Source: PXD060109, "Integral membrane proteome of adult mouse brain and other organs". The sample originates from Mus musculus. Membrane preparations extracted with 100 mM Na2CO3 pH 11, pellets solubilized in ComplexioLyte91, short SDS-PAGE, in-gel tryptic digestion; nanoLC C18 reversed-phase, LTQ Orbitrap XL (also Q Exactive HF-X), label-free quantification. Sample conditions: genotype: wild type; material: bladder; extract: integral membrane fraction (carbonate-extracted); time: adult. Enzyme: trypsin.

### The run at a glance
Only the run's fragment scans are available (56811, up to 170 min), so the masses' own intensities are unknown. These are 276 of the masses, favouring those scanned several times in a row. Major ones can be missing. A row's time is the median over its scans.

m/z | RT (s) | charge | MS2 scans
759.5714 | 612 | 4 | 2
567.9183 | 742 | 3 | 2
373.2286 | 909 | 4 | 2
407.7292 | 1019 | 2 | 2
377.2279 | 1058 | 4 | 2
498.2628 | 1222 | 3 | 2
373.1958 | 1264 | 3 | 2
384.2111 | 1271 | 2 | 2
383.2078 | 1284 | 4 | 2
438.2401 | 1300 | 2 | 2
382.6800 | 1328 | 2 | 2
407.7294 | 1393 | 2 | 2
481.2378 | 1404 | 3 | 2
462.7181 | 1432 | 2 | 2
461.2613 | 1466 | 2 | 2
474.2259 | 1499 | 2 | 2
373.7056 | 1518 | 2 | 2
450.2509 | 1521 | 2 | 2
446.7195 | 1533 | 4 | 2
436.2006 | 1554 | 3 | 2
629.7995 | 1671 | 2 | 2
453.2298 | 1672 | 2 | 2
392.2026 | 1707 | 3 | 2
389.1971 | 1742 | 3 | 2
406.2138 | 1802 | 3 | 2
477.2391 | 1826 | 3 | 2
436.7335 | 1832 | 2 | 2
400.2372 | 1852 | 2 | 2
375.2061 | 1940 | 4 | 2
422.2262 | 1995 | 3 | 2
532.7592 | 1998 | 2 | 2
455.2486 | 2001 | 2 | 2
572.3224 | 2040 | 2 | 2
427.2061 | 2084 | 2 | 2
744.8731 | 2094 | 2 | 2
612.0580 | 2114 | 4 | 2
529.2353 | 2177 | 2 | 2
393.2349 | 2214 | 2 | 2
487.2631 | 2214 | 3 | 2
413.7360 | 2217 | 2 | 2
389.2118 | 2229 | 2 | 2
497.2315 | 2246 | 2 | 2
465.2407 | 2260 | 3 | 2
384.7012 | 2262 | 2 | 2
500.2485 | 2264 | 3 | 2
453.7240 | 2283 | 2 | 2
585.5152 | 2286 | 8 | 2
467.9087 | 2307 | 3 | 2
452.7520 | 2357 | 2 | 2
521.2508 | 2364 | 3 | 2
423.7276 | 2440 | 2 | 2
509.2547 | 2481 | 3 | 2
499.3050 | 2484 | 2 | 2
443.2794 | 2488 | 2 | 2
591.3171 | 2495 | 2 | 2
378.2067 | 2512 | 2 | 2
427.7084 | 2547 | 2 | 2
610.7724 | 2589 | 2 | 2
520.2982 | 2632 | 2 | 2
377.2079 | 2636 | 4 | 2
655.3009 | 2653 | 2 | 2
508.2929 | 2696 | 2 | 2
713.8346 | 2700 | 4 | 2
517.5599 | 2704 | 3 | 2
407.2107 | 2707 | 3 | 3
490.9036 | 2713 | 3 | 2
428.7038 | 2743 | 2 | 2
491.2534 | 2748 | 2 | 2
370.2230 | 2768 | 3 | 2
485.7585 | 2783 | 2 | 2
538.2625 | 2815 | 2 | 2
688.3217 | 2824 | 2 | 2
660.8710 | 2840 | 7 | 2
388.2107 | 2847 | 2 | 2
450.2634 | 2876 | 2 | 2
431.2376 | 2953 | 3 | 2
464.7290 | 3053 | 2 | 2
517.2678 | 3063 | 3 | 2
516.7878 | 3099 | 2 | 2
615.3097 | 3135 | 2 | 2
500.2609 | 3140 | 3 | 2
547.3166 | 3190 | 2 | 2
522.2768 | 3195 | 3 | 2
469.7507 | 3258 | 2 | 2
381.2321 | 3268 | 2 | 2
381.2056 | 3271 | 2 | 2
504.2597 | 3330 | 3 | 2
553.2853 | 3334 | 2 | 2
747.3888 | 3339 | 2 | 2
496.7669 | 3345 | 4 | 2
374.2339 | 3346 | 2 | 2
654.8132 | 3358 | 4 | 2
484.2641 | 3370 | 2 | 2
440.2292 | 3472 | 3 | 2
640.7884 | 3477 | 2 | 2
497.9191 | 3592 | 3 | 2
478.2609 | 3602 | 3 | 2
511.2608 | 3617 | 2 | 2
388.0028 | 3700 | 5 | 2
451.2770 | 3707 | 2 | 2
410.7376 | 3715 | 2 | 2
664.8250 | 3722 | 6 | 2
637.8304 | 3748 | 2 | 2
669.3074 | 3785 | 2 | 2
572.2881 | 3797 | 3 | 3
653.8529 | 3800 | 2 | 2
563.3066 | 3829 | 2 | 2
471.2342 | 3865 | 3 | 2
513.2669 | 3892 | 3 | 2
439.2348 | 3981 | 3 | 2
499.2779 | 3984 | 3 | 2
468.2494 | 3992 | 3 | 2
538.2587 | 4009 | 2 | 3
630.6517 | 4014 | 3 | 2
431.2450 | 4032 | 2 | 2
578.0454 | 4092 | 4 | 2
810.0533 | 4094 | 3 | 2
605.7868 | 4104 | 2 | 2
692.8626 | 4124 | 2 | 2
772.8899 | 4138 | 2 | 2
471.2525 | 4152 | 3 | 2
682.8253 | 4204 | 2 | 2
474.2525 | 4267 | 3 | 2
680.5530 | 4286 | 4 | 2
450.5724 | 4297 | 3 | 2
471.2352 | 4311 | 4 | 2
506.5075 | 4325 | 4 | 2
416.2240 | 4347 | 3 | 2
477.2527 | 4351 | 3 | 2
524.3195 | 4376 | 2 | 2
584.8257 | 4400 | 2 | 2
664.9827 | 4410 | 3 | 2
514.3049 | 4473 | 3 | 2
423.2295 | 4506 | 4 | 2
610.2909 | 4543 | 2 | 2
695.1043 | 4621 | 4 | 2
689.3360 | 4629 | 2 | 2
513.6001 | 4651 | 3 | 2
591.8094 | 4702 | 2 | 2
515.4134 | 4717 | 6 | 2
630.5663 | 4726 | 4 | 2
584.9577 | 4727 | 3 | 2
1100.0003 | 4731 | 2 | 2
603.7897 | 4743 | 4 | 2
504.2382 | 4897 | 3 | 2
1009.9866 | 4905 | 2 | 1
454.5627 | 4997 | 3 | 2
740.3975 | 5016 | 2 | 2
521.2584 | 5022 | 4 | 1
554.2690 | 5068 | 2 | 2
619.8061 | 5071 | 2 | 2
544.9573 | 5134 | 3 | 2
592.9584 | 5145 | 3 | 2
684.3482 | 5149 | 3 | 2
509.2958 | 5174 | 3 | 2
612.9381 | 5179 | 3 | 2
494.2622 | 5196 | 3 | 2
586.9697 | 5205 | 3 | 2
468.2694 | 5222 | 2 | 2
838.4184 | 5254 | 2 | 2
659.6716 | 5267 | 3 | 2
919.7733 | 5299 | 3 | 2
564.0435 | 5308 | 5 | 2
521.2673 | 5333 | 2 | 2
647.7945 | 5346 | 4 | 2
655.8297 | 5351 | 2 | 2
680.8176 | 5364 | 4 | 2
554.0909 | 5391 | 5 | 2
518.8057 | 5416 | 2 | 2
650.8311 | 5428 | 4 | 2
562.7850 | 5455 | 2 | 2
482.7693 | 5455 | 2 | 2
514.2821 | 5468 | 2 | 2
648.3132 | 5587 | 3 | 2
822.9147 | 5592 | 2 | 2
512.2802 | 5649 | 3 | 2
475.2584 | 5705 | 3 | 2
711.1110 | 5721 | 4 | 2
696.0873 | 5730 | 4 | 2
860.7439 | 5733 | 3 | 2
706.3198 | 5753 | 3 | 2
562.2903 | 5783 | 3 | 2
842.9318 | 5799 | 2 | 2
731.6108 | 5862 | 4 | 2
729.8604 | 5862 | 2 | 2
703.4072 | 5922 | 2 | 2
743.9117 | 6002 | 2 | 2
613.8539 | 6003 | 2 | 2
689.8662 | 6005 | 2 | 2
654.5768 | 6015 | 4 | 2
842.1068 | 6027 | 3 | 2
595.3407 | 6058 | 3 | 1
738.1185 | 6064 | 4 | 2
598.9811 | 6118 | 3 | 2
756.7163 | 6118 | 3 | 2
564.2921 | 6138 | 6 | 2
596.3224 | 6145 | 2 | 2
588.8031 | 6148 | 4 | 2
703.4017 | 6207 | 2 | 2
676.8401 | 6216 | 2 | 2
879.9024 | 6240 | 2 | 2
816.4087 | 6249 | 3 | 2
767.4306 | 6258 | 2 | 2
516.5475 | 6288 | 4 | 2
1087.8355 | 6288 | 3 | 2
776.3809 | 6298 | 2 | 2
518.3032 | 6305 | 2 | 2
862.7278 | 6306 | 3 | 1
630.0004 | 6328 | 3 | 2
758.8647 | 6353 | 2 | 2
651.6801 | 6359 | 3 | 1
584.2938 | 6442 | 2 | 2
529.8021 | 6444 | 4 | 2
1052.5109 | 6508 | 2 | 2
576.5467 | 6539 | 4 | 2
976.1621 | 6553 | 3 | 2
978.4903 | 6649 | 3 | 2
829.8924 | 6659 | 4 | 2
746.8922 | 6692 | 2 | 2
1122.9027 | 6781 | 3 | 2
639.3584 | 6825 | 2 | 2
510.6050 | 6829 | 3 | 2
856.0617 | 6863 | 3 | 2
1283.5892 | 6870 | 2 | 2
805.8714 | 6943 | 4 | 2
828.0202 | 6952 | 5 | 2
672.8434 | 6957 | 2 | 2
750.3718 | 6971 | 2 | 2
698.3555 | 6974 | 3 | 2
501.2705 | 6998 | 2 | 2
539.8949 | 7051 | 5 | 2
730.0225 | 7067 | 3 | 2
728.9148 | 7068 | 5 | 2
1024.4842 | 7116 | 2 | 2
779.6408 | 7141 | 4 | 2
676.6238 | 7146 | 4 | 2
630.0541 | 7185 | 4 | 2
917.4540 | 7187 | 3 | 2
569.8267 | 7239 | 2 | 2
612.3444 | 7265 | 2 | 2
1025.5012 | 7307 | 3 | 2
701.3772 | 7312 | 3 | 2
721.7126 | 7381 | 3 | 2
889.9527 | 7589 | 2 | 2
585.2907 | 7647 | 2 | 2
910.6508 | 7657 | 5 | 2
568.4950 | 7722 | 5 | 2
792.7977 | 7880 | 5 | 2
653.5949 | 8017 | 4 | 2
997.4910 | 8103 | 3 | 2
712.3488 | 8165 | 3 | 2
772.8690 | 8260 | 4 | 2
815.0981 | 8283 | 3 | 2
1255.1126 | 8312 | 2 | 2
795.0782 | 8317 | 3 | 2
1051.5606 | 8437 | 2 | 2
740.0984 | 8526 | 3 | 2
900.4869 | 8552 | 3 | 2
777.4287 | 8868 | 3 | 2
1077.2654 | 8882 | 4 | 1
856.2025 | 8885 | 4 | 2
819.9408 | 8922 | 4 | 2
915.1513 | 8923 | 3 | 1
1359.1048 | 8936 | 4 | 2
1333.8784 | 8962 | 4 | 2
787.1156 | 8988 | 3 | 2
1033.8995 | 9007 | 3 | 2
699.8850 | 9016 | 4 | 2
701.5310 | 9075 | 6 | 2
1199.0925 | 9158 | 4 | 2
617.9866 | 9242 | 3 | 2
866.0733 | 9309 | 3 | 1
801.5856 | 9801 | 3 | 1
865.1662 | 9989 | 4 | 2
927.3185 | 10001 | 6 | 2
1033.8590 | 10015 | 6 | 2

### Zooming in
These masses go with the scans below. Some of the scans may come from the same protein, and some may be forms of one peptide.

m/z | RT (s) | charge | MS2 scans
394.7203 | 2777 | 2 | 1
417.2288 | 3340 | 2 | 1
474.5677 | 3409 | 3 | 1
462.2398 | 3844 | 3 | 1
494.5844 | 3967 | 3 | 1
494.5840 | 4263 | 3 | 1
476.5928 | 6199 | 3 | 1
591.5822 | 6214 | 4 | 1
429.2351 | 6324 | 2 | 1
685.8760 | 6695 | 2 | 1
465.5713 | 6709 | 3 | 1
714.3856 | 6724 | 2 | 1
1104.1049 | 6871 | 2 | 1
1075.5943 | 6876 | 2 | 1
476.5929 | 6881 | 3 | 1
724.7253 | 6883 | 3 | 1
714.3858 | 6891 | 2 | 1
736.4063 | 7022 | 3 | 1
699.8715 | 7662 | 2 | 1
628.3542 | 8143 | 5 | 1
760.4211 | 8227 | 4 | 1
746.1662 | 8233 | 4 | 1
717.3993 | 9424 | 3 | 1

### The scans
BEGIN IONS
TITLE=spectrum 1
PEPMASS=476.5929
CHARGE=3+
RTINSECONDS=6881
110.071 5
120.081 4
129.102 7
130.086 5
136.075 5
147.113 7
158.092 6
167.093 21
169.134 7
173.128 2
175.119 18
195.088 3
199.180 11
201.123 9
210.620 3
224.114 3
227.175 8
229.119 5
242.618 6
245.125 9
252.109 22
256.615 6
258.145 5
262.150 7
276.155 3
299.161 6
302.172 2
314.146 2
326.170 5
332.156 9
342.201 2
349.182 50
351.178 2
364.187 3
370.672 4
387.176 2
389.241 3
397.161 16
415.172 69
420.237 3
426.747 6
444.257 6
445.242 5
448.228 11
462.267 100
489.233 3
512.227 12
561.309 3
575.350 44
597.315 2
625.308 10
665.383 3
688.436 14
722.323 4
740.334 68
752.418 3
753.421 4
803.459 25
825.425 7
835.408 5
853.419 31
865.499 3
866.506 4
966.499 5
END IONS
Sequences that fit:
1. H(cam)GYPIDLLLSSR (medium, 65%)
2. (cam)-HGYPIDLLLSSR (very low, 25%)
The site of the modification is ambiguous.
Labelled peaks, taking the likeliest candidate: Imm-H 110.071 | Imm-Y 136.075 | y1-17 158.092 | a1 167.093 | int. LS-28 173.128 | y1 175.119 | int. LL-28 199.180 | int. LS 201.123 | a2 224.114 | int. LL 227.175 | int. ID 229.119 | y2-17 245.125 | b2 252.109 | b4^2+ 256.615 | y2 262.150 | int. PID 326.170 | y3-17 332.156 | int. IDL 342.201 | y3 349.182 | b6^2+ 370.672 | a3 387.176 | b3-18 397.161 | b3 415.172 | y4-18 444.257 | y4-17 445.242 | y4 462.267 | int. YPID 489.233 | b4 512.227 | y5 575.350 | a5 597.315 | b5 625.308 | y6 688.436 | b6-18 722.323 | b6 740.334 | y7 803.459 | a7 825.425 | b7-18 835.408 | b7 853.419 | b8 966.499

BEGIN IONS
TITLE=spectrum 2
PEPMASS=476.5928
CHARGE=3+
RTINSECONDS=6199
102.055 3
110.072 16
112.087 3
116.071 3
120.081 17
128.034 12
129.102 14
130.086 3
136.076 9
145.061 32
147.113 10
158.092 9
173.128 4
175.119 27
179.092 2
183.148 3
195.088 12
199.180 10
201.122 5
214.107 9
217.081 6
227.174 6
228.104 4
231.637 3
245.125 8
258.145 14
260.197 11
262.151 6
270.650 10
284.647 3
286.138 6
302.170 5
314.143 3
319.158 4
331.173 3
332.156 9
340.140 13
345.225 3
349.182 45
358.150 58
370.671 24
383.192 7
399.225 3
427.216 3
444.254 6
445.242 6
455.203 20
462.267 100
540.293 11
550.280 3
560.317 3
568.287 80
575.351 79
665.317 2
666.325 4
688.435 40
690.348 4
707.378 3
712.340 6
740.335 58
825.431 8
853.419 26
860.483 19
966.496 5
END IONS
Sequences that fit:
1. HGYPID(cam)LLLSSR (fairly high, 90%)
Labelled peaks: Imm-H 110.072 | Imm-R-17 112.087 | Imm-Y 136.076 | y1-17 158.092 | int. LS-28 173.128 | y1 175.119 | b2 195.088 | int. LL-28 199.180 | int. LS 201.122 | int. LL 227.174 | b4^2+ 228.104 | y4^2+ 231.637 | y2-17 245.125 | int. ID(cam)-28 258.145 | y2 262.151 | b5^2+ 284.647 | int. ID(cam) 286.138 | y3-18 331.173 | y3-17 332.156 | b3-18 340.140 | y3 349.182 | b3 358.150 | b6^2+ 370.671 | int. PID(cam) 383.192 | int. ID(cam)L 399.225 | b7^2+ 427.216 | y4-18 444.254 | y4-17 445.242 | b4 455.203 | y4 462.267 | b9^2+ 540.293 | b5-18 550.280 | b5 568.287 | y5 575.351 | y6 688.435 | a6 712.340 | b6 740.335 | b7 853.419 | y7 860.483 | b8 966.496

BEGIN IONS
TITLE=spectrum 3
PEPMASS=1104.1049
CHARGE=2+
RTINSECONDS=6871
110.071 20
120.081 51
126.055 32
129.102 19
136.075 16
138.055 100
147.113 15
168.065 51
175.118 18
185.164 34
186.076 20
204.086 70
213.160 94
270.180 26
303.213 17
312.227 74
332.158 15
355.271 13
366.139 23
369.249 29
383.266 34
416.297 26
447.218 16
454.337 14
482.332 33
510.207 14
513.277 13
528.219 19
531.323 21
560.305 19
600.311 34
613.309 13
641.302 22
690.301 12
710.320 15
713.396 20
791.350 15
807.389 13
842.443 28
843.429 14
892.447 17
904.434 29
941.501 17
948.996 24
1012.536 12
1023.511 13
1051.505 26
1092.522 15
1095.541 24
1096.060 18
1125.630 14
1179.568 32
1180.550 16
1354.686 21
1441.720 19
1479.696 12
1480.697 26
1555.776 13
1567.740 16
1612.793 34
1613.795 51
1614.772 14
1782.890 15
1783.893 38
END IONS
Sequences that fit:
1. VIVIGIGNSGGDLAVEISH(cam)TAK (medium, 70%)
2. something else (very low, 30%)
Labelled peaks: Imm-H 110.071 | y1-18 129.102 | y1 147.113 | a2 185.164 | b2 213.160 | int. VIG 270.180 | b3 312.227 | int. IVIG 383.266 | a5 454.337 | b5 482.332 | y4 513.277 | y5 600.311 | y6 713.396 | y7 842.443 | y8 941.501 | y9 1012.536 | y10 1125.630 | y13 1354.686 | y14 1441.720 | y15 1555.776 | y16 1612.793 | y16 isotope 1613.795 | y18 1782.890

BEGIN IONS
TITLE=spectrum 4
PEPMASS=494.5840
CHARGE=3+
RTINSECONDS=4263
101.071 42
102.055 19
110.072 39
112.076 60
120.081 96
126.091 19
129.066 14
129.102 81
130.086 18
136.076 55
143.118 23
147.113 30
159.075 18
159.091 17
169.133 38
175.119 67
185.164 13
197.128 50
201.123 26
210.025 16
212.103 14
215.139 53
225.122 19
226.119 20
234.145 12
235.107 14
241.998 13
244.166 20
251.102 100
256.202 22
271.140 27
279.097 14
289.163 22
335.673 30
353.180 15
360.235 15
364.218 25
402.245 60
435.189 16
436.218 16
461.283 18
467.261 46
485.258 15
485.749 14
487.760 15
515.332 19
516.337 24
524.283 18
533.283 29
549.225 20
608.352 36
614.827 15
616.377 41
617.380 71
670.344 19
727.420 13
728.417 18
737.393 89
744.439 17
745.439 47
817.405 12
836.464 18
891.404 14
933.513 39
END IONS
Sequences that fit:
1. DYK(fo)NPVEFTGKR (low, 50%)
2. (fo)-DYKNPVEFTGKR (low, 40%)
The site of the modification is ambiguous.
Labelled peaks, taking the likeliest candidate: Imm-E 102.055 | Imm-F 120.081 | Imm-Y 136.076 | y1 175.119 | a2 251.102 | b2 279.097 | y3 360.235 | b3 435.189 | y4 461.283 | y8^2+ 467.261 | y9^2+ 524.283 | b4 549.225 | y5 608.352 | y6 737.393 | y7 836.464 | y8 933.513

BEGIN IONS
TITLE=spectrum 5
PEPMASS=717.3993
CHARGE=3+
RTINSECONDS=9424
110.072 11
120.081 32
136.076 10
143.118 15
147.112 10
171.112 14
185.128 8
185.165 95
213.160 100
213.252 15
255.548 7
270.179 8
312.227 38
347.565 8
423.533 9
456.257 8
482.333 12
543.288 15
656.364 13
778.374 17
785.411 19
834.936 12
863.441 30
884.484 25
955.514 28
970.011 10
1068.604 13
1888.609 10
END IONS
Sequences that fit:
1. VIVIGIGNSGGDLAVEISHTAK (high, 99%)
Labelled peaks: Imm-H 110.072 | int. IG-28 143.118 | y1 147.112 | int. IG 171.112 | int. LA 185.128 | a2 185.165 | b2 213.160 | int. VIG 270.179 | b3 312.227 | y4 456.257 | b5 482.333 | y5 543.288 | y6 656.364 | y7 785.411 | y17^2+ 834.936 | y18^2+ 863.441 | y8 884.484 | y9 955.514 | y10 1068.604

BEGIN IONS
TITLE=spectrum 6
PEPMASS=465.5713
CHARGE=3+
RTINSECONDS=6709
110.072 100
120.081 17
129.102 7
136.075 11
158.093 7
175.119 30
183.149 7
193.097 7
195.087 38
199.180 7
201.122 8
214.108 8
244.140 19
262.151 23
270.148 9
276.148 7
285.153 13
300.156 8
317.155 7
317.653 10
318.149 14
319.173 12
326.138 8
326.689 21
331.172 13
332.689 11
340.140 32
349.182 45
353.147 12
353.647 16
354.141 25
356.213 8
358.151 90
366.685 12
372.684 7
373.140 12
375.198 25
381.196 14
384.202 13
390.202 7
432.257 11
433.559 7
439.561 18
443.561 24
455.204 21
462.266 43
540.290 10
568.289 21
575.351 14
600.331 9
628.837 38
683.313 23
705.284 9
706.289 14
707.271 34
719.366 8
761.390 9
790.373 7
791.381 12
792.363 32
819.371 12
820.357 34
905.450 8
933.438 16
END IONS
Against scan 2, the neutral mass is about 33.06 Da lighter. Recurring here: that scan's b3, b4, b5, y1, y2, y3, y4 and y5. Shifted by that mass, divided by the ion's charge: scan 2's b6 to 707.271, b6^2+ to 354.141, b7 to 820.357, b8 to 933.438.
Sequences that fit:
1. HGYPIDLLLSSR, carrying an aluminium ion in place of three protons (+23.958 Da) at an undetermined site (fairly high, 90%)
Labelled peaks: Imm-H 110.072 | Imm-Y 136.075 | y1-17 158.093 | y1 175.119 | b2 195.087 | int. LS 201.122 | y2-18 244.140 | y2 262.151 | y3-18 331.172 | b3-18 340.140 | y3 349.182 | b6^2+ 354.141 | b3 358.151 | b4 455.204 | y4 462.266 | a5 540.290 | b5 568.289 | y5 575.351 | b6 707.271 | a7 792.363 | b7 820.357 | a8 905.450 | b8 933.438

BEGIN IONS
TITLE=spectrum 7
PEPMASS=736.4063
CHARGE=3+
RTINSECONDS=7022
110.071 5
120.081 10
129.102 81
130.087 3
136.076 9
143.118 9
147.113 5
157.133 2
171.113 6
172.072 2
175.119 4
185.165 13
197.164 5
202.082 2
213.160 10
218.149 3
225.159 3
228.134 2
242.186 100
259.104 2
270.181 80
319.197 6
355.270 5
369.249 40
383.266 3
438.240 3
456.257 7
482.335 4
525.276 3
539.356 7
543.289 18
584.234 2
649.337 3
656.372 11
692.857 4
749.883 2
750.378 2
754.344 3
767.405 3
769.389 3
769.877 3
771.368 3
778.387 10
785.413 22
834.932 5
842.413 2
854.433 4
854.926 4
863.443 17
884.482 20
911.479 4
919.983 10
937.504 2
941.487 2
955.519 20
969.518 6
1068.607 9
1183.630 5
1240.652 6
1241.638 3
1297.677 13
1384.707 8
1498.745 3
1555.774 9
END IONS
Relative to scan 5, this peptide measures about 57.02 Da heavier. Shared peaks include scan 5's y5, y6, y7, y8, y9, y10, y17^2+ and y18^2+. Shifted by that mass: that scan's b2 to 270.181, b3 to 369.249, b5 to 539.356.
Sequences that fit:
1. (cam)-VIVIGIGNSGGDLAVEISHTAK (medium, 70%)
2. something else (very low, 30%)
Labelled peaks: Imm-H 110.071 | a1 129.102 | y1-17 130.087 | int. IG-28 143.118 | y1 147.113 | int. IG 171.113 | int. GN 172.072 | int. IV-28 185.165 | int. NS 202.082 | int. IV 213.160 | y2 218.149 | int. GIG 228.134 | a2 242.186 | int. GNS 259.104 | b2 270.181 | y3 319.197 | b3 369.249 | int. IVIG 383.266 | y4 456.257 | b4 482.335 | y5-18 525.276 | b5 539.356 | y5 543.289 | y13^2+ 649.337 | y6 656.372 | y14^2+ 692.857 | y15^2+ 749.883 | y7-18 767.405 | y16-18^2+ 769.389 | y16-17^2+ 769.877 | y16^2+ 778.387 | y7 785.413 | y17^2+ 834.932 | y18-18^2+ 854.433 | y18-17^2+ 854.926 | y18^2+ 863.443 | y8 884.482 | y19-17^2+ 911.479 | y19^2+ 919.983 | y9-18 937.504 | y9 955.519 | y20^2+ 969.518 | y10 1068.607 | y11 1183.630 | y12 1240.652 | y13 1297.677 | y14 1384.707 | y15 1498.745 | y16 1555.774

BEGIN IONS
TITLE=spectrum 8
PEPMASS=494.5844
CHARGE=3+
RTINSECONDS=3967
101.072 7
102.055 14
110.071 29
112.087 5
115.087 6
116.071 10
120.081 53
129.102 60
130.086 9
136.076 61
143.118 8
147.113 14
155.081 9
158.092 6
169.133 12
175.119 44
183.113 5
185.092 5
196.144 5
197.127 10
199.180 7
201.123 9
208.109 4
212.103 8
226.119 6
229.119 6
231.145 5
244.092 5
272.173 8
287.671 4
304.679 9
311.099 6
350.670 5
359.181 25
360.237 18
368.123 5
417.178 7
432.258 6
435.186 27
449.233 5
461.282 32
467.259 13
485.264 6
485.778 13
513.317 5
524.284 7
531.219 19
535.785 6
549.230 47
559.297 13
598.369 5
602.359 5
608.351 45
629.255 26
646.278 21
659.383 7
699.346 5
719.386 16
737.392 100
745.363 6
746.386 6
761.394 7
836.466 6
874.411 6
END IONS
Sequences that fit:
1. (fo)-DYKNPVEFTGKR (fairly high, 85%)
2. something else (very low, 15%)
Labelled peaks: Imm-E 102.055 | Imm-R-17 112.087 | Imm-F 120.081 | Imm-Y 136.076 | y1-17 158.092 | int. PV-28 169.133 | y1 175.119 | int. PV 197.127 | int. VE-28 201.123 | int. NP 212.103 | int. VE 229.119 | y4^2+ 231.145 | y5^2+ 304.679 | y3 360.237 | b3-18 417.178 | b3 435.186 | y4 461.282 | y8^2+ 467.259 | y9^2+ 524.284 | b4-18 531.219 | b4 549.230 | y5 608.351 | b5-17 629.255 | b5 646.278 | y6-18 719.386 | y6 737.392 | b6 745.363 | y7 836.466

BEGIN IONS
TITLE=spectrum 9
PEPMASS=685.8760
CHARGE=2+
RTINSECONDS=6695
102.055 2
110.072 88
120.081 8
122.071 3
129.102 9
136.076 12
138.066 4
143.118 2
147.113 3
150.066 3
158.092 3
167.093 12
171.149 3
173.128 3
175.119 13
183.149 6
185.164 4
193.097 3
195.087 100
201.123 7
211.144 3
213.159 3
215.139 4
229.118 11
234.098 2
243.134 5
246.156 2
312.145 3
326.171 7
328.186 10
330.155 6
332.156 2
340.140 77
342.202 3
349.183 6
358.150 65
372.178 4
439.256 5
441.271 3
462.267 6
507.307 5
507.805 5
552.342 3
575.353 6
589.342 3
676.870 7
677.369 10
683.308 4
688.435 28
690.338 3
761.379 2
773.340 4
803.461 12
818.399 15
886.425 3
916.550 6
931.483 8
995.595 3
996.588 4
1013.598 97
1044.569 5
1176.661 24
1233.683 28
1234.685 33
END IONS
Relative to scan 2, this peptide measures about 57.02 Da lighter. The peaks in common include scan 2's b2, b3, y1, y3, y4, y5 and y6. Moved by the same mass: scan 2's b6 to 683.308, y7 to 803.461.
Sequences that fit:
1. HGYPIDLLLSSR (high, 99%)
Labelled peaks: Imm-H 110.072 | Imm-Y 136.076 | y1-17 158.092 | a2 167.093 | int. LS-28 173.128 | y1 175.119 | int. PI-28 183.149 | b2 195.087 | int. LS 201.123 | int. PI 211.144 | int. ID 229.118 | int. PID 326.171 | a3 330.155 | y3-17 332.156 | b3-18 340.140 | int. IDL 342.202 | y3 349.183 | b3 358.150 | int. PIDL 439.256 | y4 462.267 | y9^2+ 507.307 | y9^2+ isotope 507.805 | int. PIDLL 552.342 | y5 575.353 | precursor-18^2+ 676.870 | precursor-18^2+ isotope 677.369 | b6 683.308 | y6 688.435 | y7 803.461 | y8 916.550 | y9-18 995.595 | y9 1013.598 | y10 1176.661 | y11 1233.683 | y11 isotope 1234.685

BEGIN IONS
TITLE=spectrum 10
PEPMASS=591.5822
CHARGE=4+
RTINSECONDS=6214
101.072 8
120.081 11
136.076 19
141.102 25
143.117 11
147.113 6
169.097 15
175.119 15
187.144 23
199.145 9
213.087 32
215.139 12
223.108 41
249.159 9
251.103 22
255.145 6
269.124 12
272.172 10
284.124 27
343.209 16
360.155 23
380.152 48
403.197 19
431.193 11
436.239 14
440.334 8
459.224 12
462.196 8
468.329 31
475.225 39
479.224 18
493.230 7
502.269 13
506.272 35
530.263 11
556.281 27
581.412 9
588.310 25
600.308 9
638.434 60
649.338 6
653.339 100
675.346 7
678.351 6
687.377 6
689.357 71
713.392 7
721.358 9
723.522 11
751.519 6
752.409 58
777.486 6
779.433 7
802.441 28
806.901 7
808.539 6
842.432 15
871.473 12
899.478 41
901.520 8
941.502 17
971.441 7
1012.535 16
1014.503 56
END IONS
Sequences that fit:
1. RVIVIGIGNSGGDLAVEISH(cam)TAK (medium, 70%)
2. something else (very low, 30%)
Labelled peaks: b2-17^2+ 120.081 | y1 147.113 | a4 440.334 | b4 468.329 | b5 581.412 | y5 600.308 | b6 638.434 | y12^2+ 649.338 | y6 713.392 | y14^2+ 721.358 | a7 723.522 | b7 751.519 | y16^2+ 806.901 | b8 808.539 | y7 842.432 | y8 941.502 | y9 1012.535

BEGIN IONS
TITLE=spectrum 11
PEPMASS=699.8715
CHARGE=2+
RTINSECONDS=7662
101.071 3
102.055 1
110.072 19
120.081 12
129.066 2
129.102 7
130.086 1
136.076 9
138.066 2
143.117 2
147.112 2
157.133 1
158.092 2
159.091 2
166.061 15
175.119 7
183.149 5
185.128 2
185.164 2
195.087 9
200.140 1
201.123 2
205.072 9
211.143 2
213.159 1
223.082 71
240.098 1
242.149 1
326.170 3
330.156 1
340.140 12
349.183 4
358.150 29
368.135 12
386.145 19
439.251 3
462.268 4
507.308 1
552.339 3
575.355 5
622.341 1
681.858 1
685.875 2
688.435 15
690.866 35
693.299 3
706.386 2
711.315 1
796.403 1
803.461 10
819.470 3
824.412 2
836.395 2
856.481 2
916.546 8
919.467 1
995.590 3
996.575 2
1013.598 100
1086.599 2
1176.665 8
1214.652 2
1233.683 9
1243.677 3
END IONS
Against scan 9, the neutral mass is about 27.99 Da heavier. Shared peaks include scan 9's y5, y6, y7, y8, y9, y9^2+, y10 and y11. Moved by the same mass: scan 9's b2 to 223.082, b3 to 386.145, b6 to 711.315.
Sequences that fit:
1. (fo)-HGYPIDLLLSSR (fairly high, 90%)
Labelled peaks: Imm-H 110.072 | Imm-Y 136.076 | a1 138.066 | y1-17 158.092 | b1 166.061 | y1 175.119 | int. PI-28 183.149 | a2 195.087 | int. LS 201.123 | b2-18 205.072 | int. PI 211.143 | b2 223.082 | int. PID 326.170 | y3 349.183 | a3 358.150 | b3-18 368.135 | b3 386.145 | y4 462.268 | y9^2+ 507.308 | int. PIDLL 552.339 | y5 575.355 | y6 688.435 | precursor-18^2+ 690.866 | b6-18 693.299 | b6 711.315 | y7 803.461 | y8 916.546 | b8-18 919.467 | y9-18 995.590 | y9-17 996.575 | y9 1013.598 | y10 1176.665 | y11 1233.683

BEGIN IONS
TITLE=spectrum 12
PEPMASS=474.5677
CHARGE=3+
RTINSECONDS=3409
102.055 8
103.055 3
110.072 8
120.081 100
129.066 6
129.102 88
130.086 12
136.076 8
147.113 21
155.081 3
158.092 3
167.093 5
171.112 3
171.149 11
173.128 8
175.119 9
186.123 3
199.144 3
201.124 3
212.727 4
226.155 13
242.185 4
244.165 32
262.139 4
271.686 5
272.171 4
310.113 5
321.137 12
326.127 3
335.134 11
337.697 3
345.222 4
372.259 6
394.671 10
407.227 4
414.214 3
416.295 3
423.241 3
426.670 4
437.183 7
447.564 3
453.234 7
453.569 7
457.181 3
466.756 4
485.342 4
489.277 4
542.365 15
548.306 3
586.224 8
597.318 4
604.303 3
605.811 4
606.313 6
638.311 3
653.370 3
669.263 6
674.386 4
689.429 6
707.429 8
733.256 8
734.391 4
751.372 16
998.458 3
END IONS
Sequences that fit:
1. (cam)-FDHEM(ox)FGLKPK (low, 50%)
2. FDH(cam)EM(ox)FGLKPK (very low, 20%)
3. FD(cam)HEM(ox)FGLKPK (very low, 5%)
4. something else (very low, 25%)
The site of the modification is ambiguous.
Labelled peaks, taking the likeliest candidate: Imm-E 102.055 | Imm-H 110.072 | Imm-F 120.081 | y1-18 129.102 | y1-17 130.086 | y1 147.113 | y2-18 226.155 | y2 244.165 | y5^2+ 271.686 | y6^2+ 345.222 | y3 372.259 | precursor-64^3+ 453.234 | precursor-64^3+ isotope 453.569 | b3 457.181 | y4 485.342 | y5 542.365 | b4 586.224 | b5-64 669.263 | y6 689.429 | b5 733.256

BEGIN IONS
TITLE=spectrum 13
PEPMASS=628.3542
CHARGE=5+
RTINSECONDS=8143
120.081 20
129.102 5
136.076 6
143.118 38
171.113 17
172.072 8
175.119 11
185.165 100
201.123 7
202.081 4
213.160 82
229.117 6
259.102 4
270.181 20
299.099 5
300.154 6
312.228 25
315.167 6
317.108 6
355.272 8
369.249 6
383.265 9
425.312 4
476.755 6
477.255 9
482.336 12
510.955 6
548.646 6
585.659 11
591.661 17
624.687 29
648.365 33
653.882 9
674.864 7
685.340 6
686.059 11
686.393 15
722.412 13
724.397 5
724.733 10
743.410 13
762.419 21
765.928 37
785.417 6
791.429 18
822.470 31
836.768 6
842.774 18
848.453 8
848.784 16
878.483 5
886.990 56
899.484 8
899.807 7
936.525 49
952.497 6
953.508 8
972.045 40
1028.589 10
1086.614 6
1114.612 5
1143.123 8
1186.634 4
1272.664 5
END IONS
Compared with scan 5, the neutral mass is about 987.56 Da heavier. Shared peaks include scan 5's b2, b3 and b5.
Sequences that fit:
1. VIVIGIGNSGGDLAVEISHTAKQVFLSTRR (high, 99%)
Labelled peaks: Imm-F 120.081 | int. IG-28 143.118 | int. IG 171.113 | int. GN 172.072 | y1 175.119 | a2 185.165 | int. IS 201.123 | int. NS 202.081 | b2 213.160 | int. DL 229.117 | int. GNS 259.102 | int. VIG 270.181 | int. DLA 300.154 | b3 312.228 | int. SGGD 317.108 | int. IVIG 383.265 | b4 425.312 | b5 482.336 | y13^3+ 510.955 | y14^3+ 548.646 | y15^3+ 591.661 | y16^3+ 624.687 | y17^3+ 648.365 | y11^2+ 653.882 | y18^3+ 686.059 | y18^3+ isotope 686.393 | y12^2+ 722.412 | y19^3+ 724.397 | y19^3+ isotope 724.733 | y20^3+ 743.410 | y21^3+ 762.419 | y13^2+ 765.928 | y22^3+ 791.429 | y14^2+ 822.470 | y24^3+ 848.453 | y24^3+ isotope 848.784 | y15-17^2+ 878.483 | y15^2+ 886.990 | y16^2+ 936.525 | y17^2+ 972.045 | y18^2+ 1028.589 | y20^2+ 1114.612 | y21^2+ 1143.123 | y22^2+ 1186.634

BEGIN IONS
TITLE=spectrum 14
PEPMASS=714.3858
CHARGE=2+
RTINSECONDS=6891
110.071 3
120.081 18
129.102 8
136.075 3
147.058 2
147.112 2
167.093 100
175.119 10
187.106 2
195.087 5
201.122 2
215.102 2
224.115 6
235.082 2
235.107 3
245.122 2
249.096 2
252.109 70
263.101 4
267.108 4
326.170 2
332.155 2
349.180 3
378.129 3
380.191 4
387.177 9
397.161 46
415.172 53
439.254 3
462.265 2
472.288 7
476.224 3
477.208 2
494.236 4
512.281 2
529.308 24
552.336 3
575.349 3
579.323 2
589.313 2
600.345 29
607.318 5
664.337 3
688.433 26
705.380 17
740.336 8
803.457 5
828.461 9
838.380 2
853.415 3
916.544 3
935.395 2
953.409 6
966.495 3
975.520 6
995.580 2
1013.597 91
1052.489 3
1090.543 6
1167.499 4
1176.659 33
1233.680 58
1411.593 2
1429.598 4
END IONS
Same neutral mass as scan 2, in a different charge state, but 12 min later. A modification may sit on another residue here, which would move the fragments between the two sites. Recurring here: scan 2's b6, b7, b8, y1, y3, y4, y5 and y6.
Sequences that fit:
1. H(cam)GYPIDLLLSSR (low, 60%)
2. (cam)-HGYPIDLLLSSR (very low, 30%)
The site of the modification is ambiguous.
Labelled peaks, taking the likeliest candidate: Imm-H 110.071 | Imm-Y 136.075 | a1 167.093 | y1 175.119 | int. LS 201.122 | a2 224.115 | y2-17 245.122 | b2 252.109 | int. PID 326.170 | y3-17 332.155 | y3 349.180 | a3 387.177 | b3-18 397.161 | b3 415.172 | int. PIDL 439.254 | y4 462.265 | int. PIDLL 552.336 | y5 575.349 | y6 688.433 | precursor-18^2+ 705.380 | b6 740.336 | y7 803.457 | b7 853.415 | y8 916.544 | b8 966.495 | y9-18 995.580 | y9 1013.597 | y10 1176.659 | y11 1233.680

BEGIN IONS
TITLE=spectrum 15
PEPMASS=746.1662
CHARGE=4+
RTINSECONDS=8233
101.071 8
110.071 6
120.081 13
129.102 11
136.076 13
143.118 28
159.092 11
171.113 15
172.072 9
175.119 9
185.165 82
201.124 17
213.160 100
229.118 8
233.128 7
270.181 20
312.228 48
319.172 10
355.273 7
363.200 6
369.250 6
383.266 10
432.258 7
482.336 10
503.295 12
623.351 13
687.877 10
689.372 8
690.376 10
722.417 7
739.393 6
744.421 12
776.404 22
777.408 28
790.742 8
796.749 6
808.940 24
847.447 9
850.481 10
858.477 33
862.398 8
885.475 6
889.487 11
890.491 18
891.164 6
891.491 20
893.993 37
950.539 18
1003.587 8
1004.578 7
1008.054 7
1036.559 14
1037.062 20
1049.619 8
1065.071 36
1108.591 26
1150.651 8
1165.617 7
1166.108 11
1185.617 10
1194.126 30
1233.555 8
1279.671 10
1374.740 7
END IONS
Relative to scan 13, the neutral mass is about 156.10 Da lighter. Recurring here: that scan's b2, b3, b5 and y1. Shifted by that mass, divided by the ion's charge: that scan's y13^2+ to 687.877 (y12^2+ here), y14^2+ to 744.421 (y13^2+ here), y15^2+ to 808.940 (y14^2+ here), y16^2+ to 858.477 (y15^2+ here), y17^2+ to 893.993 (y16^2+ here).
Sequences that fit:
1. VIVIGIGNSGGDLAVEISHTAKQVFLSTR (high, 99%)
Labelled peaks: Imm-Q 101.071 | Imm-H 110.071 | Imm-F 120.081 | int. IG-28 143.118 | int. IG 171.113 | int. GN 172.072 | y1 175.119 | a2 185.165 | int. IS 201.124 | b2 213.160 | int. DL 229.118 | int. VIG 270.181 | b3 312.228 | y3 363.200 | int. IVIG 383.266 | b5 482.336 | int. KQVF 503.295 | y5 623.351 | y12^2+ 687.877 | y6 722.417 | y21^3+ 739.393 | y13^2+ 744.421 | y22^3+ 777.408 | y14^2+ 808.940 | y7 850.481 | y15^2+ 858.477 | y16-17^2+ 885.475 | y16^2+ 893.993 | y17^2+ 950.539 | y18^2+ 1008.054 | y19^2+ 1036.559 | y19^2+ isotope 1037.062 | y9 1049.619 | y20^2+ 1065.071 | y21^2+ 1108.591 | y10 1150.651 | y22^2+ 1165.617 | y22^2+ isotope 1166.108 | y23-17^2+ 1185.617 | y23^2+ 1194.126 | y12 1374.740

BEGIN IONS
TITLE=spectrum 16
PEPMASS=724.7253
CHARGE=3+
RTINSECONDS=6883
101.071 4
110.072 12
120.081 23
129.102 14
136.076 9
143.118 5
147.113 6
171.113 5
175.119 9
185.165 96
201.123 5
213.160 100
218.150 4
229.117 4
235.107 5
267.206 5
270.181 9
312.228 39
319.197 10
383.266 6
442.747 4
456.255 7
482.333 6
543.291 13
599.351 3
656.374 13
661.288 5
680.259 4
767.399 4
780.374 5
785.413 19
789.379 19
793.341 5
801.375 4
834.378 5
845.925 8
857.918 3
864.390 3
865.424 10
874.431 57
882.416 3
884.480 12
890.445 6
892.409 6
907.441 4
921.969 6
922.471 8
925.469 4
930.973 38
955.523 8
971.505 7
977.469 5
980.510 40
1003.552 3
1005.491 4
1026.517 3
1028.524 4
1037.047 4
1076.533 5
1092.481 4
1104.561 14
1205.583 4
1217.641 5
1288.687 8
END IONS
Against scan 5, this peptide measures about 21.98 Da heavier. Shared peaks include scan 5's b5, y1, y4, y5, y6, y7, y8 and y9. Shifted by that mass, divided by the ion's charge: that scan's y17^2+ to 845.925, y18^2+ to 874.431.
Sequences that fit:
1. VIVIGIGNSGGDLAVEISHTAK plus a sodium ion in place of a proton (+21.982 Da), site not determined (fairly high, 90%)
Labelled peaks: Imm-H 110.072 | y1-18 129.102 | int. IG-28 143.118 | y1 147.113 | int. IG 171.113 | a2 185.165 | y2-17 201.123 | b2 213.160 | y2 218.150 | int. VE 229.117 | int. VIG 270.181 | b3 312.228 | y3 319.197 | int. IVIG 383.266 | y8^2+ 442.747 | y4 456.255 | b5 482.333 | y5 543.291 | y6 656.374 | y7-18 767.399 | y16-18^2+ 780.374 | y7 785.413 | y16^2+ 789.379 | y17^2+ 845.925 | y18-18^2+ 865.424 | y18^2+ 874.431 | y8 884.480 | y19-18^2+ 921.969 | y19-18^2+ isotope 922.471 | y19^2+ 930.973 | y9 955.523 | y20-18^2+ 971.505 | y20^2+ 980.510 | y21^2+ 1037.047 | b12 1104.561 | b13 1217.641 | b14 1288.687

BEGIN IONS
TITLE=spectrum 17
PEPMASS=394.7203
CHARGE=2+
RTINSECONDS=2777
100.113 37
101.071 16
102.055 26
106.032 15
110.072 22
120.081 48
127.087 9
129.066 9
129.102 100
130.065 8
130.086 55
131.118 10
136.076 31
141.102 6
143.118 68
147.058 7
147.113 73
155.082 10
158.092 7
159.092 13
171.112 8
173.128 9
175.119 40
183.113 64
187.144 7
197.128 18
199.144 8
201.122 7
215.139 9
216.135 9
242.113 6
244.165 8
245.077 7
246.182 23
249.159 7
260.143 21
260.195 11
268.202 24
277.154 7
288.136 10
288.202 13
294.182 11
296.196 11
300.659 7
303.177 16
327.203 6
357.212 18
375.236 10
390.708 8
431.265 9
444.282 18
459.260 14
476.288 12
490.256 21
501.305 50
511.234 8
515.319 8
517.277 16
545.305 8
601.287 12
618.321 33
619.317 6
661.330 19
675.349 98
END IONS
Sequences that fit:
1. IC(pam)GPSLK (fairly high, 90%)
Labelled peaks: y1-18 129.102 | y1-17 130.086 | y1 147.113 | int. GPS 242.113 | a2 260.143 | y2 260.195 | b2 288.136 | y4 444.282 | y5 501.305 | b5-18 511.234 | y6 675.349

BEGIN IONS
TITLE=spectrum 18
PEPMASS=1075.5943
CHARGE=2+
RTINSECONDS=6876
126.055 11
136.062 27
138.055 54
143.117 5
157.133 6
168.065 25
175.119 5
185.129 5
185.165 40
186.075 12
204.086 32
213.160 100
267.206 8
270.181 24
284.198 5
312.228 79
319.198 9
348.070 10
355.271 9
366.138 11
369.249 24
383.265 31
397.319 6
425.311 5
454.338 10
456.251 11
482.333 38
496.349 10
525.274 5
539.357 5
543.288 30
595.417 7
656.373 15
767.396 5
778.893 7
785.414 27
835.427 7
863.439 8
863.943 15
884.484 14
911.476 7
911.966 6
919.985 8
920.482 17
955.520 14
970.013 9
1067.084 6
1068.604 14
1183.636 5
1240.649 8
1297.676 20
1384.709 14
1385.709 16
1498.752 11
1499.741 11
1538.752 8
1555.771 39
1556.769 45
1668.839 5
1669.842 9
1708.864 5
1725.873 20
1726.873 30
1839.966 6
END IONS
Same neutral mass as scan 5, at another charge, but 42 min earlier. The peaks in common include that scan's y4, y5, y6, y7, y8, y9, y10 and y18^2+.
Sequences that fit:
1. VIVIGIGNSGGDLAVEISHTAK (high, 99%)
Labelled peaks: int. LA-28 157.133 | int. LA 185.129 | a2 185.165 | b2 213.160 | int. VIG 270.181 | int. IGI 284.198 | b3 312.228 | y3 319.198 | int. IVIG 383.265 | a4 397.319 | b4 425.311 | a5 454.338 | y4 456.251 | b5 482.333 | y5-18 525.274 | y5 543.288 | b6 595.417 | y6 656.373 | y7 785.414 | y18^2+ 863.439 | y18^2+ isotope 863.943 | y8 884.484 | y19-17^2+ 911.476 | y19^2+ 919.985 | y19^2+ isotope 920.482 | y9 955.520 | precursor-17^2+ 1067.084 | y10 1068.604 | y11 1183.636 | y12 1240.649 | y13 1297.676 | y14 1384.709 | y14 isotope 1385.709 | y15 1498.752 | y16-17 1538.752 | y16 1555.771 | y16 isotope 1556.769 | y17 1668.839 | y17 isotope 1669.842 | y18 1725.873 | y18 isotope 1726.873

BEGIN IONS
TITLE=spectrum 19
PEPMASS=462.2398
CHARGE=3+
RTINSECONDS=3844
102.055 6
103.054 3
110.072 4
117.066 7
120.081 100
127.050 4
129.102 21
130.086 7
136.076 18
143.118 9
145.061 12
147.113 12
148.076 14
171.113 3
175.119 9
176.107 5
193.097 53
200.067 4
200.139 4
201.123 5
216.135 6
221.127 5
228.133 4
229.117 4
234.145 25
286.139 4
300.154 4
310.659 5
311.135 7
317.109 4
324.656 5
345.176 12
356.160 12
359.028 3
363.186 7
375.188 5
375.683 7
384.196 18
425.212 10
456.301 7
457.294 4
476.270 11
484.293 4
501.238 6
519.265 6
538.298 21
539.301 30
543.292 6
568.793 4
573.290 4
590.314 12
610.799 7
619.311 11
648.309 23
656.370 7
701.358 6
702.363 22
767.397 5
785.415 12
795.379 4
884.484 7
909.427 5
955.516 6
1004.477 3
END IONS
Relative to scan 18, the neutral mass is about 765.48 Da lighter. The peaks in common include that scan's y5, y6, y7, y8 and y9.
Sequences that fit:
1. SGGDLAVEISHTAK (high, 99%)
Labelled peaks: Imm-E 102.055 | Imm-H 110.072 | a2 117.066 | b2-18 127.050 | y1-18 129.102 | y1-17 130.086 | b2 145.061 | y1 147.113 | y2-18 200.139 | y2-17 201.123 | b4 317.109 | y5 543.292 | b13-18^2+ 610.799 | y6 656.370 | y7-18 767.397 | y7 785.415 | y8 884.484 | y9 955.516

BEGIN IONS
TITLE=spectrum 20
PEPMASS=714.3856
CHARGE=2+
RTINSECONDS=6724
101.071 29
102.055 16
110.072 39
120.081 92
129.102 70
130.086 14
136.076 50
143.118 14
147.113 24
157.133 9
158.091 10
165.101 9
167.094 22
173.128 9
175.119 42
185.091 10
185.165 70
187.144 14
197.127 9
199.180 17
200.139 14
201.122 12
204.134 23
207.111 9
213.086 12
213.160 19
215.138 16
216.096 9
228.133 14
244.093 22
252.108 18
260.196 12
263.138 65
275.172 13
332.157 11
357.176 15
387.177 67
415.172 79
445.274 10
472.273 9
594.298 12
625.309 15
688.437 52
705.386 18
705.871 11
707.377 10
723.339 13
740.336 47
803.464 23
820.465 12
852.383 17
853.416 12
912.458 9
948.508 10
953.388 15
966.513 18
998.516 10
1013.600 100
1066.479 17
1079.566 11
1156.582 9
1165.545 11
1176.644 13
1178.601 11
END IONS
Sequences that fit:
1. H(cam)GYPIDLLLSSR (low, 40%)
2. (cam)-HGYPIDLLLSSR (very low, 30%)
3. something else (very low, 30%)
The site of the modification is ambiguous.
Labelled peaks, taking the likeliest candidate: Imm-H 110.072 | Imm-Y 136.076 | y1-17 158.091 | a1 167.094 | int. LS-28 173.128 | y1 175.119 | int. LS 201.122 | b2 252.108 | y3-17 332.157 | a3 387.177 | b3 415.172 | b5 625.309 | y6 688.437 | precursor-18^2+ 705.386 | precursor-17^2+ 705.871 | b6 740.336 | y7 803.464 | b7 853.416 | b8 966.513 | y9 1013.600

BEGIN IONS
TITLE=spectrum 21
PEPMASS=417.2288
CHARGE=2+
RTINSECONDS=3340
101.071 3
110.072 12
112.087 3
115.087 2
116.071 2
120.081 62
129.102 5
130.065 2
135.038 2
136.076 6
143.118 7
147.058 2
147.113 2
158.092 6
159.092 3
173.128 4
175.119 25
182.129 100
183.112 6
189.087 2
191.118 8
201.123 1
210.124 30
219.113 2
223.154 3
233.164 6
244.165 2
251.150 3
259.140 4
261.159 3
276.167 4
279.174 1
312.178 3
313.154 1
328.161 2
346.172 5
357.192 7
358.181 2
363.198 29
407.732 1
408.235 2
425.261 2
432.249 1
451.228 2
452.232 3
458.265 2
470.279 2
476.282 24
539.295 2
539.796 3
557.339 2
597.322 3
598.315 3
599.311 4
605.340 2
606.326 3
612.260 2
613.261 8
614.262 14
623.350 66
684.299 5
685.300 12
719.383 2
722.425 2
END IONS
Against scan 15, this peptide measures about 2148.19 Da lighter. The peaks in common include that scan's y1, y3, y5 and y6.
Sequences that fit:
1. (pyro)-QVFLSTR (high, 99%)
Labelled peaks: Imm-Q 101.071 | Imm-R-17 112.087 | Imm-F 120.081 | y1-17 158.092 | int. LS-28 173.128 | y1 175.119 | a2 183.112 | int. ST 189.087 | int. LS 201.123 | int. FL-28 233.164 | y2-17 259.140 | int. FL 261.159 | y2 276.167 | y5^2+ 312.178 | y3-17 346.172 | y3 363.198 | y4 476.282 | y5-18 605.340 | y5-17 606.326 | y5 623.350 | y6 722.425

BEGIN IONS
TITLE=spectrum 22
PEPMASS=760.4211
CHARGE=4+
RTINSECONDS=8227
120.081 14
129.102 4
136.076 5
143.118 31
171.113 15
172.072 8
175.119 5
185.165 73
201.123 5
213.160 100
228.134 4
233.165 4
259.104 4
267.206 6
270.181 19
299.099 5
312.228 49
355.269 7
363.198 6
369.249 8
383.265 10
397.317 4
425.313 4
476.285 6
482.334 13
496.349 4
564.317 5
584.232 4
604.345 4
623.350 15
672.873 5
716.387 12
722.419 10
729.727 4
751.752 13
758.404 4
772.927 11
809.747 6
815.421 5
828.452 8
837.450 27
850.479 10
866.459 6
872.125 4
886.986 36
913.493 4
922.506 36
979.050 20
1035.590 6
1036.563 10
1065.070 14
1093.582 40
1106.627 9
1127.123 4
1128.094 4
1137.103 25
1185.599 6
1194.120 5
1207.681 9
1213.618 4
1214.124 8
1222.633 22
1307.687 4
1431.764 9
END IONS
Compared with scan 15, this peptide measures about 57.02 Da heavier. The peaks in common include scan 15's b2, b3, b5, y1, y3, y5, y6 and y7. Moved by the same mass, divided by the ion's charge: scan 15's y9 to 1106.627, y10 to 1207.681, y12 to 1431.764, y12^2+ to 716.387, y13^2+ to 772.927.
Sequences that fit:
1. VIVIGIGNSGGDLAVEISHTAK(cam)QVFLSTR (fairly high, 90%)
Labelled peaks: Imm-F 120.081 | int. IG-28 143.118 | int. IG 171.113 | int. GN 172.072 | y1 175.119 | a2 185.165 | int. IS 201.123 | b2 213.160 | int. QV 228.134 | int. GNS 259.104 | int. VIG 270.181 | b3 312.228 | y3 363.198 | int. IVIG 383.265 | a4 397.317 | b4 425.313 | y4 476.285 | b5 482.334 | y10^2+ 604.345 | y5 623.350 | y11^2+ 672.873 | y12^2+ 716.387 | y6 722.419 | y21^3+ 758.404 | y13^2+ 772.927 | y23^3+ 815.421 | y14-18^2+ 828.452 | y14^2+ 837.450 | y7 850.479 | y25^3+ 872.125 | y15^2+ 886.986 | y16-18^2+ 913.493 | y16^2+ 922.506 | y17^2+ 979.050 | y8 1035.590 | y18^2+ 1036.563 | y19^2+ 1065.070 | y20^2+ 1093.582 | y9 1106.627 | y21-18^2+ 1128.094 | y21^2+ 1137.103 | y22-17^2+ 1185.599 | y22^2+ 1194.120 | y10 1207.681 | y23-18^2+ 1213.618 | y23-17^2+ 1214.124 | y23^2+ 1222.633 | y25^2+ 1307.687 | y12 1431.764

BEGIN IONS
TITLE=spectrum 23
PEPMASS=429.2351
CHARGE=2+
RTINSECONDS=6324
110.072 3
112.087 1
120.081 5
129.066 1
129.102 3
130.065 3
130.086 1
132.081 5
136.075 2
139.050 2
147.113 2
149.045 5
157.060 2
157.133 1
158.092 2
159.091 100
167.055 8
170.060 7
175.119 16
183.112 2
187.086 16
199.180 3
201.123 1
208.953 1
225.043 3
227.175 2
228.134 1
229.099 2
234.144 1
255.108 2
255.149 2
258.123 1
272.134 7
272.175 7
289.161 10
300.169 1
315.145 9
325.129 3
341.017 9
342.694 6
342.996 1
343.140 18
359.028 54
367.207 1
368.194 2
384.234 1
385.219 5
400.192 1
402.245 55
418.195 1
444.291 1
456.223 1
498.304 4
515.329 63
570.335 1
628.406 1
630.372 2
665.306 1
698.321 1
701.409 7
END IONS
Sequences that fit:
1. (fo)-GAWILNR (fairly high, 85%)
2. something else (very low, 15%)
Labelled peaks: Imm-R-17 112.087 | a2 129.066 | b2-18 139.050 | b2 157.060 | y1-17 158.092 | Imm-W 159.091 | y1 175.119 | int. IL-28 199.180 | int. IL 227.175 | int. LN 228.134 | int. AW 258.123 | y2-17 272.134 | int. WI-28 272.175 | y2 289.161 | int. WI 300.169 | a3 315.145 | b3-18 325.129 | y5-17^2+ 342.694 | b3 343.140 | y3-18 384.234 | y3-17 385.219 | y3 402.245 | b4 456.223 | y4-17 498.304 | y4 515.329 | y5 701.409

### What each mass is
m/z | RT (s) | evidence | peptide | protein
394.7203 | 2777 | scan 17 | IC(pam)GPSLK | Fmo5
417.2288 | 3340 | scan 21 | (pyro)-QVFLSTR | Fmo5 (or a close relative)
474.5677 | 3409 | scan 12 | (cam)-FDHEM(ox)FGLKPK (only a guess) | Fmo5, if the peptide is right
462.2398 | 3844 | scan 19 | SGGDLAVEISHTAK | Fmo5
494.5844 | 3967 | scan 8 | (fo)-DYKNPVEFTGKR | Fmo5
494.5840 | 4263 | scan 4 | DYK(fo)NPVEFTGKR (site uncertain) | Fmo5
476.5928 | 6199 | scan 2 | HGYPID(cam)LLLSSR | Fmo5
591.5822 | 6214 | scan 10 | RVIVIGIGNSGGDLAVEISH(cam)TAK (uncertain) | Fmo5, if the peptide is right
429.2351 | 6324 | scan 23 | (fo)-GAWILNR | Fmo5
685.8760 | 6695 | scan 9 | HGYPIDLLLSSR | Fmo5
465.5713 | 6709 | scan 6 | HGYPIDLLLSSR and an aluminium ion in place of three protons (+23.958 Da), position not fixed by the fragments | Fmo5
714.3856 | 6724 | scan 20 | H(cam)GYPIDLLLSSR (only a guess) | Fmo5, if the peptide is right
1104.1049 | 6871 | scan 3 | VIVIGIGNSGGDLAVEISH(cam)TAK (uncertain) | Fmo5, if the peptide is right
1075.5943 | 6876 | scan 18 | VIVIGIGNSGGDLAVEISHTAK | Fmo5
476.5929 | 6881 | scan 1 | H(cam)GYPIDLLLSSR (site uncertain) | Fmo5
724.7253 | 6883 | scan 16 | VIVIGIGNSGGDLAVEISHTAK, carrying a sodium ion in place of a proton (+21.982 Da) at an undetermined site | Fmo5
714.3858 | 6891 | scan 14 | H(cam)GYPIDLLLSSR (site uncertain) | Fmo5
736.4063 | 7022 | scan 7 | (cam)-VIVIGIGNSGGDLAVEISHTAK (uncertain) | Fmo5, if the peptide is right
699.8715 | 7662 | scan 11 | (fo)-HGYPIDLLLSSR | Fmo5
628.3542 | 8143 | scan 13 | VIVIGIGNSGGDLAVEISHTAKQVFLSTRR | Fmo5
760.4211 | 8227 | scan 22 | VIVIGIGNSGGDLAVEISHTAK(cam)QVFLSTR | Fmo5
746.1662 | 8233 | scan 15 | VIVIGIGNSGGDLAVEISHTAKQVFLSTR | Fmo5
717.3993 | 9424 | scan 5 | VIVIGIGNSGGDLAVEISHTAK | Fmo5

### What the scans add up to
- Scans 1, 2, 4, 5, 6, 8, 9, 11, 13, 14, 15, 16, 17, 18, 19, 21, 22 and 23: 9 peptides of Flavin-containing monooxygenase 5 (Fmo5, P97872). These scans cover residues 176-224, 228-239 and 247-253 of its 533 residues. 1 of the peptides could also come from a close relative. Scans 3, 7, 10, 12 and 20 may belong here too.